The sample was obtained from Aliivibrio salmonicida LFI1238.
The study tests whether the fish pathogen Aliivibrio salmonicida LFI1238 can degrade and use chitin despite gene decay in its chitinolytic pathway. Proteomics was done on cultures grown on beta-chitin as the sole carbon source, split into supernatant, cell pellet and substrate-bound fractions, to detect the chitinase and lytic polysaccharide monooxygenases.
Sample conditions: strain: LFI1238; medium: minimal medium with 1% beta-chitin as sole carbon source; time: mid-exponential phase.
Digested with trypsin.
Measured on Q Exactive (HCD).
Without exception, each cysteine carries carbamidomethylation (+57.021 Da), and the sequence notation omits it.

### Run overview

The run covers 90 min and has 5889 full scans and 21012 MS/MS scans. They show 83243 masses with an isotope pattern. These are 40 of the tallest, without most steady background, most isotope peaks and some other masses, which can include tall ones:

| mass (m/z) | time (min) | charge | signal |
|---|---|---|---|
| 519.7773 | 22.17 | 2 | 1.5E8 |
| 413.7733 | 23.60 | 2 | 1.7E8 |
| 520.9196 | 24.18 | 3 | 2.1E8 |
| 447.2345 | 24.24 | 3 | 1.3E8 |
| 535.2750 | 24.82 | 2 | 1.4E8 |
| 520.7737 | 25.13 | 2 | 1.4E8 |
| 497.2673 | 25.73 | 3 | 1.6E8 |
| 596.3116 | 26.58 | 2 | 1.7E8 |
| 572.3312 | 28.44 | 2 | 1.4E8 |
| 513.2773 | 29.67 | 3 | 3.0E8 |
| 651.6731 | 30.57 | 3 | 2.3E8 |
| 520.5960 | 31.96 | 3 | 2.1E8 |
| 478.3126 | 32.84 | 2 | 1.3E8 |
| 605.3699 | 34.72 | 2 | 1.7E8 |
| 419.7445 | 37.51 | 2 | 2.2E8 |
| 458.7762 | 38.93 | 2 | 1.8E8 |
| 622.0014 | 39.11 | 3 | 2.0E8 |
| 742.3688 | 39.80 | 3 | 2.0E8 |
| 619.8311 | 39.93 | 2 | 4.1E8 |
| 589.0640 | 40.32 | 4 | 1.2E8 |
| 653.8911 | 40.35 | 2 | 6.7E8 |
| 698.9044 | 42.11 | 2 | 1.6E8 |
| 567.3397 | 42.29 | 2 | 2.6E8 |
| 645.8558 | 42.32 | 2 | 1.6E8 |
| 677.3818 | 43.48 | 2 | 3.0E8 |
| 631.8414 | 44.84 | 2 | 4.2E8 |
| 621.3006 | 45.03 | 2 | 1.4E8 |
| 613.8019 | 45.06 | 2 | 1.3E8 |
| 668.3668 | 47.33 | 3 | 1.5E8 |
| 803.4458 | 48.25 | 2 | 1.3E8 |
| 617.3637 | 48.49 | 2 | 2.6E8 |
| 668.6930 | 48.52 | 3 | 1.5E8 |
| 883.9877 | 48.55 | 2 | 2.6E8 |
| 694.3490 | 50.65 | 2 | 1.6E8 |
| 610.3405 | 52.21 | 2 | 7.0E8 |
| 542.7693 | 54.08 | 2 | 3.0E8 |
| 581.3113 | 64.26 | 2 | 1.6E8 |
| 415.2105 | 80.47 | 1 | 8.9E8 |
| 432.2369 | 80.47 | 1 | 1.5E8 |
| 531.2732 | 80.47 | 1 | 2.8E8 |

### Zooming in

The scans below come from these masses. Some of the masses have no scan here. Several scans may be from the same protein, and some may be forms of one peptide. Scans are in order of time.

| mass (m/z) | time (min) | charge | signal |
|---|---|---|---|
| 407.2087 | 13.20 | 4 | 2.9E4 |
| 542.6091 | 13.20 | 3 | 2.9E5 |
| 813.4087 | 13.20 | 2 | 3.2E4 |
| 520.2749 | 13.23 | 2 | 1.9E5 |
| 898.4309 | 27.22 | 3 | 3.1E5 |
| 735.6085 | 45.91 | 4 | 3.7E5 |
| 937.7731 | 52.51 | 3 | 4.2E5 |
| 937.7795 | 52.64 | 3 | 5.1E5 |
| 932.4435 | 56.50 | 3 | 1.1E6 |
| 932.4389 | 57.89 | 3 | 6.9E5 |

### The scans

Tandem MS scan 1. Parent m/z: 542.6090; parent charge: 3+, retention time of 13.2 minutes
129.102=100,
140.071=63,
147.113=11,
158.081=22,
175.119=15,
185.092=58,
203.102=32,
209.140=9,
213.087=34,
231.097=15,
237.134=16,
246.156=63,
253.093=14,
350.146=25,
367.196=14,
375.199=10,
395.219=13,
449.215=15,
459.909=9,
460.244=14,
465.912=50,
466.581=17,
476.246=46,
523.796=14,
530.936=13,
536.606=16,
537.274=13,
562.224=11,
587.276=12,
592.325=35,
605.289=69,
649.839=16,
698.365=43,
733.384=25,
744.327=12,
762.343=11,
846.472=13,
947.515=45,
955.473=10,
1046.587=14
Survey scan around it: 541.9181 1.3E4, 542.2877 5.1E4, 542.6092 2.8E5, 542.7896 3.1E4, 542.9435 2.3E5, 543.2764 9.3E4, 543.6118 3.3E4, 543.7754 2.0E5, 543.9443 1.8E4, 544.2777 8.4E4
Proposed sequence: ETPDHVTLKETEAR, probability 0.99
Interpreted peaks: 175.119 is y1, 203.102 is a2, 209.140 is int(HV-28), 213.087 is b2-18, 231.097 is b2, 237.134 is int(HV), 246.156 is y2, 253.093 is int(DH), 350.146 is int(PDH), 367.196 is y6^2+, 375.199 is y3, 449.215 is int(PDHV), 465.912 is y12^3+, 476.246 is y4, 523.796 is y9^2+, 536.606 is precursor-18^3+, 562.224 is b5-18, 587.276 is y5-18, 592.325 is y10^2+, 605.289 is y5, 649.839 is y11^2+, 698.365 is y12^2+, 733.384 is y6, 762.343 is b7-18, 846.472 is y7, 947.515 is y8, 1046.587 is y9

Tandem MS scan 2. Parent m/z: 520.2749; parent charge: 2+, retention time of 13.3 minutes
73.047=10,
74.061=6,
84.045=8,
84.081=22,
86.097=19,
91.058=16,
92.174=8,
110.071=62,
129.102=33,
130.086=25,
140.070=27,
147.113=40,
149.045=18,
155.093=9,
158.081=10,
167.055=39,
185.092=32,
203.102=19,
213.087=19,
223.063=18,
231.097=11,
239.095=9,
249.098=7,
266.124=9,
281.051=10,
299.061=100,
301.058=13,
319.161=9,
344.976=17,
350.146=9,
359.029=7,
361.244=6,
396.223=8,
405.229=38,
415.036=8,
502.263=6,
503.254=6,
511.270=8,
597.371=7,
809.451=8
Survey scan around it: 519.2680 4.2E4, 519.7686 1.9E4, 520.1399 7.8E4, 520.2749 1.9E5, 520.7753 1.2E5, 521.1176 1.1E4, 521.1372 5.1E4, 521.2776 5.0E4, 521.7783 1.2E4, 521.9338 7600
Compared with scan 1, this peptide measures about 586.27 Da lighter. The peaks in common include that scan's b2. Shifted by that mass, divided by the ion's charge: scan 1's y6 to 147.113 (y1 here), y8 to 361.244 (y3 here), y12^2+ to 405.229 (y7^2+ here).
Proposed sequence: ETPDHVTLK, probability 0.99
Interpreted peaks: 74.061 is T immonium, 84.045 is E-18 immonium, 84.081 is K-17 immonium, 86.097 is L/I immonium, 110.071 is H immonium, 129.102 is y1-18, 130.086 is y1-17, 147.113 is y1, 203.102 is a2, 213.087 is b2-18, 231.097 is b2, 350.146 is int(PDH), 361.244 is y3, 396.223 is y7-18^2+, 405.229 is y7^2+, 511.270 is precursor-18^2+, 597.371 is y5, 809.451 is y7

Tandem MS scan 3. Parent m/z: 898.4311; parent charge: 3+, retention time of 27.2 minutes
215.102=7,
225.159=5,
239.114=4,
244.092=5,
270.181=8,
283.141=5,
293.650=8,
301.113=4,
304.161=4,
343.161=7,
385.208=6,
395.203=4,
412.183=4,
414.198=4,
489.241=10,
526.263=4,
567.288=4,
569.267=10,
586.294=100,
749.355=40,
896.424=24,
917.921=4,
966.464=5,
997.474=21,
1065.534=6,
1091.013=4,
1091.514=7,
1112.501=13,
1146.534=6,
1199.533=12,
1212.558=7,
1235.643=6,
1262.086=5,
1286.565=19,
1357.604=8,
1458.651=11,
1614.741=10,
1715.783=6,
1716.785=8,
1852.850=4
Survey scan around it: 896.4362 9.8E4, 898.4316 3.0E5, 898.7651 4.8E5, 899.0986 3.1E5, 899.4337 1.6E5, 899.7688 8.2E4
Proposed sequence: AVVDQGATVHTGVTASSDTFYPGQER, probability 0.99
Interpreted peaks: 215.102 is int(VD), 239.114 is int(HT), 244.092 is int(DQ), 270.181 is b3, 283.141 is int(PGQ), 293.650 is y5^2+, 301.113 is int(DQG), 304.161 is y2, 343.161 is int(VDQ), 385.208 is b4, 395.203 is int(VHTG), 412.183 is int(TFY), 489.241 is y4, 569.267 is y5-17, 586.294 is y5, 749.355 is y6, 896.424 is y7, 917.921 is y17-18^2+, 997.474 is y8, 1091.013 is y21^2+, 1091.514 is y21^2+ iso1, 1112.501 is y9, 1146.534 is y22-17^2+, 1199.533 is y10, 1212.558 is y23^2+, 1235.643 is b13, 1262.086 is y24^2+, 1286.565 is y11, 1357.604 is y12, 1458.651 is y13, 1614.741 is y15, 1715.783 is y16, 1716.785 is y16 iso1, 1852.850 is y17

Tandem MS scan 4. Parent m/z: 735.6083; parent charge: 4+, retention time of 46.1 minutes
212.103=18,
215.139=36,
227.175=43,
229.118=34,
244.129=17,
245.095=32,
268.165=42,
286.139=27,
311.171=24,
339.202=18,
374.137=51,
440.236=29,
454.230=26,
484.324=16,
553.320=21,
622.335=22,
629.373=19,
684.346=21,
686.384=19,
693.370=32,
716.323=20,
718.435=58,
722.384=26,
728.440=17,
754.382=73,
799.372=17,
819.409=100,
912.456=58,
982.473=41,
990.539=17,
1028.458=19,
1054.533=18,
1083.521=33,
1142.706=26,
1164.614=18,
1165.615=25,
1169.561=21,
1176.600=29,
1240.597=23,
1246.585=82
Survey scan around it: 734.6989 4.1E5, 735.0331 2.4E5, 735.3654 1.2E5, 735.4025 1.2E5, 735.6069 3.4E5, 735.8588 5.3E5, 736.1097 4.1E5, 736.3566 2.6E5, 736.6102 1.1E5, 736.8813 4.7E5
Proposed sequence: LDGASLHFAPM[Oxidation]EFPAVADFDVATAM[Oxidation]RK, probability 0.90
Interpreted peaks: 229.118 is b2, 244.129 is int(ATA), 268.165 is int(PAV), 286.139 is b3, 339.202 is int(PAVA), 374.137 is int(PM[Oxidation]E), 454.230 is int(PAVAD), 622.335 is y5, 629.373 is y6-64, 693.370 is y6, 722.384 is y14-64^2+, 728.440 is y7-64, 754.382 is y14^2+, 819.409 is y15-17^2+, 912.456 is b9, 990.539 is y9-64, 1054.533 is y9, 1169.561 is y10, 1176.600 is y11-64, 1240.597 is y11

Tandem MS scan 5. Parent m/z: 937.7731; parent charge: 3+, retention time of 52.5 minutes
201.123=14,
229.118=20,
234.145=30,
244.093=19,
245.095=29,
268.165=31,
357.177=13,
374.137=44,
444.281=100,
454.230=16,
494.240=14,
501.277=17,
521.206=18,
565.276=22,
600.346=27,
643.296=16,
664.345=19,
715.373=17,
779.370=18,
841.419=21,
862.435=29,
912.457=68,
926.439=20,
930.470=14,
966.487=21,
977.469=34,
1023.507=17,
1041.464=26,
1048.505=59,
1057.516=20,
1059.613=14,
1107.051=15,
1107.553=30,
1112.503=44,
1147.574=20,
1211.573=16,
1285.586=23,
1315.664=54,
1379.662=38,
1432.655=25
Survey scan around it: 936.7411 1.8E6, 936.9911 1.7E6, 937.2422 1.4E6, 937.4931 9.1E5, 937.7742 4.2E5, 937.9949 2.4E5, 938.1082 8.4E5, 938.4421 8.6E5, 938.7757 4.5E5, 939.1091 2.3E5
Relative to scan 4, the neutral mass is about 128.11 Da lighter. Recurring here: that scan's b2 and b9. Moved by the same mass: that scan's y5 to 494.240 (y4 here), y6 to 565.276 (y5 here), y9 to 926.439 (y8 here), y10 to 1041.464 (y9 here), y11 to 1112.503 (y10 here).
Proposed sequence: LDGASLHFAPM[Oxidation]EFPAVADFDVATAM[Oxidation]R, probability 0.99
Interpreted peaks: 201.123 is a2, 229.118 is b2, 244.093 is int(DGA), 268.165 is int(PAV), 357.177 is b4, 374.137 is int(PM[Oxidation]E), 454.230 is int(PAVAD), 494.240 is y4, 501.277 is y5-64, 521.206 is int(PM[Oxidation]EF), 565.276 is y5, 600.346 is y6-64, 643.296 is b12^2+, 664.345 is y6, 715.373 is y7-64, 779.370 is y7, 841.419 is b8, 912.457 is b9, 926.439 is y8, 977.469 is y9-64, 1041.464 is y9, 1048.505 is y10-64, 1112.503 is y10, 1147.574 is y11-64, 1211.573 is y11, 1285.586 is b12, 1315.664 is y13-64, 1379.662 is y13, 1432.655 is b13

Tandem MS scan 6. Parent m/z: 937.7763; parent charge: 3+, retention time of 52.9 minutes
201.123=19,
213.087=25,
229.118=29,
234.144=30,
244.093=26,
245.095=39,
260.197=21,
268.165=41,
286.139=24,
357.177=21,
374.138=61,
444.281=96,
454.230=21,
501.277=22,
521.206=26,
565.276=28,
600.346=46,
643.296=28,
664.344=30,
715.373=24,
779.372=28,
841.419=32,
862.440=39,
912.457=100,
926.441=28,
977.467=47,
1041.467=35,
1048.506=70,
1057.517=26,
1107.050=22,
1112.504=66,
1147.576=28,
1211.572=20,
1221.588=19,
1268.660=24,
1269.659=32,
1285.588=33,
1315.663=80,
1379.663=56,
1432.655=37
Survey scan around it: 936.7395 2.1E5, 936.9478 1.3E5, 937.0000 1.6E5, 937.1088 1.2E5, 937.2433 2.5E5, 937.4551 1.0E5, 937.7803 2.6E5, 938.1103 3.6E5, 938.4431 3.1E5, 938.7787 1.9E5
The same precursor as scan 5 and at about the same time. Shared peaks include that scan's y5, y6, y7, y8, y9, y10, y11 and y13.
Proposed sequence: LDGASLHFAPM[Oxidation]EFPAVADFDVATAM[Oxidation]R, probability 0.99
Interpreted peaks: 201.123 is a2, 229.118 is b2, 244.093 is int(DGA), 245.095 is int(PM[Oxidation]), 268.165 is int(PAV), 286.139 is b3, 357.177 is b4, 374.138 is int(PM[Oxidation]E), 454.230 is int(PAVAD), 501.277 is y5-64, 521.206 is int(PM[Oxidation]EF), 565.276 is y5, 600.346 is y6-64, 643.296 is b12^2+, 664.344 is y6, 715.373 is y7-64, 779.372 is y7, 841.419 is b8, 862.440 is y8-64, 912.457 is b9, 926.441 is y8, 977.467 is y9-64, 1041.467 is y9, 1048.506 is y10-64, 1112.504 is y10, 1147.576 is y11-64, 1211.572 is y11, 1221.588 is b12-64, 1285.588 is b12, 1315.663 is y13-64, 1379.663 is y13, 1432.655 is b13

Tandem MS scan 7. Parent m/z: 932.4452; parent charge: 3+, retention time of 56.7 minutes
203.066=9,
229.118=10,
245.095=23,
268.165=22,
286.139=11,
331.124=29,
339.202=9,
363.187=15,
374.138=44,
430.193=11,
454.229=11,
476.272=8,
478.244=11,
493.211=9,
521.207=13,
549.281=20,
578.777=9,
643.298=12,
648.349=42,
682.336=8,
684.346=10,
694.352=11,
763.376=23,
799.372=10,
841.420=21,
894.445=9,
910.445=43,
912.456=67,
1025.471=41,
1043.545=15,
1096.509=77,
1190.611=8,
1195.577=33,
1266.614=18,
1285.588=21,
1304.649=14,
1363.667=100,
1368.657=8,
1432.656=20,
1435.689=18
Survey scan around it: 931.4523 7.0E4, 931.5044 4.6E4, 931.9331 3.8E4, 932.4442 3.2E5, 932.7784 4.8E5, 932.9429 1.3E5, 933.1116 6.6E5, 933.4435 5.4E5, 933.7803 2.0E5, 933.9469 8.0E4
Compared with scan 5, the neutral mass is about 15.98 Da lighter. The peaks in common include that scan's b2, b8, b9, b12, b12^2+ and b13. Moved by the same mass: that scan's y4 to 478.244, y5 to 549.281, y6 to 648.349, y7 to 763.376, y8 to 910.445.
Proposed sequence: LDGASLHFAPM[Oxidation]EFPAVADFDVATAMR, probability 0.99
Interpreted peaks: 229.118 is b2, 245.095 is int(PM[Oxidation]), 268.165 is int(PAV), 286.139 is b3, 331.124 is int(DGAS), 339.202 is int(PAVA), 374.138 is int(PM[Oxidation]E), 454.229 is int(PAVAD), 478.244 is y4, 521.207 is int(PM[Oxidation]EF), 549.281 is y5, 578.777 is b11^2+, 643.298 is b12^2+, 648.349 is y6, 682.336 is y13^2+, 694.352 is b7, 763.376 is y7, 841.420 is b8, 894.445 is b9-18, 910.445 is y8, 912.456 is b9, 1025.471 is y9, 1096.509 is y10, 1195.577 is y11, 1266.614 is y12, 1285.588 is b12, 1363.667 is y13, 1368.657 is b13-64, 1432.656 is b13

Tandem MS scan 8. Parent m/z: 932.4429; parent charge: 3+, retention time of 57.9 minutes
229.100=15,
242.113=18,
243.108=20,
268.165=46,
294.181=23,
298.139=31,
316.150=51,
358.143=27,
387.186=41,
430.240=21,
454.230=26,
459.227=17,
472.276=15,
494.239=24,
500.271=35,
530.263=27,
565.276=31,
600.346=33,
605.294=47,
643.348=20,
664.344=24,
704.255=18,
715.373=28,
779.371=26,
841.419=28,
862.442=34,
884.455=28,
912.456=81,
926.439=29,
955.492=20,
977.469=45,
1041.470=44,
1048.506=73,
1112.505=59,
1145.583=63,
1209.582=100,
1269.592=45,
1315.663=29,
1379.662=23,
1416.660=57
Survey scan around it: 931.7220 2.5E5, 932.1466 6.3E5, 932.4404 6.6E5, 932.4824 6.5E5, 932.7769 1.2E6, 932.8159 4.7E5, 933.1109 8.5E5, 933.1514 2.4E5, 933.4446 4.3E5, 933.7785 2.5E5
Relative to scan 5, this peptide measures about 15.99 Da lighter. The peaks in common include scan 5's y4, y5, y6, y7, y8, y9, y10 and y13. Moved by the same mass: that scan's b12 to 1269.592, b13 to 1416.660.
Proposed sequence: LDGASLHFAPMEFPAVADFDVATAM[Oxidation]R, probability 0.90
Interpreted peaks: 268.165 is int(PAV), 358.143 is int(PME), 387.186 is int(DVAT), 430.240 is y4-64, 454.230 is int(PAVAD), 494.239 is y4, 565.276 is y5, 600.346 is y6-64, 664.344 is y6, 715.373 is y7-64, 779.371 is y7, 841.419 is b8, 862.442 is y8-64, 912.456 is b9, 926.439 is y8, 977.469 is y9-64, 1041.470 is y9, 1048.506 is y10-64, 1112.505 is y10, 1269.592 is b12, 1315.663 is y13-64, 1379.662 is y13, 1416.660 is b13

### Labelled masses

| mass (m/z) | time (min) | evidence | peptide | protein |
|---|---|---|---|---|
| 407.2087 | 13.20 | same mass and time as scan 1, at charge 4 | ETPDHVTLKETEAR | udp |
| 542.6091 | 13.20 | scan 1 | ETPDHVTLKETEAR | udp |
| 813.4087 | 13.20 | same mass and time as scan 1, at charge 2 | ETPDHVTLKETEAR | udp |
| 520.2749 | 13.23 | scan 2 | ETPDHVTLK | udp |
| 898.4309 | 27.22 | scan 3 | AVVDQGATVHTGVTASSDTFYPGQER | udp |
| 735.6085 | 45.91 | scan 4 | LDGASLHFAPM[Oxidation]EFPAVADFDVATAM[Oxidation]RK | udp |
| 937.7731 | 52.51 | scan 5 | LDGASLHFAPM[Oxidation]EFPAVADFDVATAM[Oxidation]R | udp |
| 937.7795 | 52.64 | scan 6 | LDGASLHFAPM[Oxidation]EFPAVADFDVATAM[Oxidation]R | udp |
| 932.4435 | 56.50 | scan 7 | LDGASLHFAPM[Oxidation]EFPAVADFDVATAMR | udp |
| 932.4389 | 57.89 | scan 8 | LDGASLHFAPMEFPAVADFDVATAM[Oxidation]R | udp |

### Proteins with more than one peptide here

- Scans 1, 2, 3, 4, 5, 6, 7 and 8: 5 peptides of Uridine phosphorylase (udp, B6ENM3). These scans cover residues 115-167 and 226-239 of its 252 residues.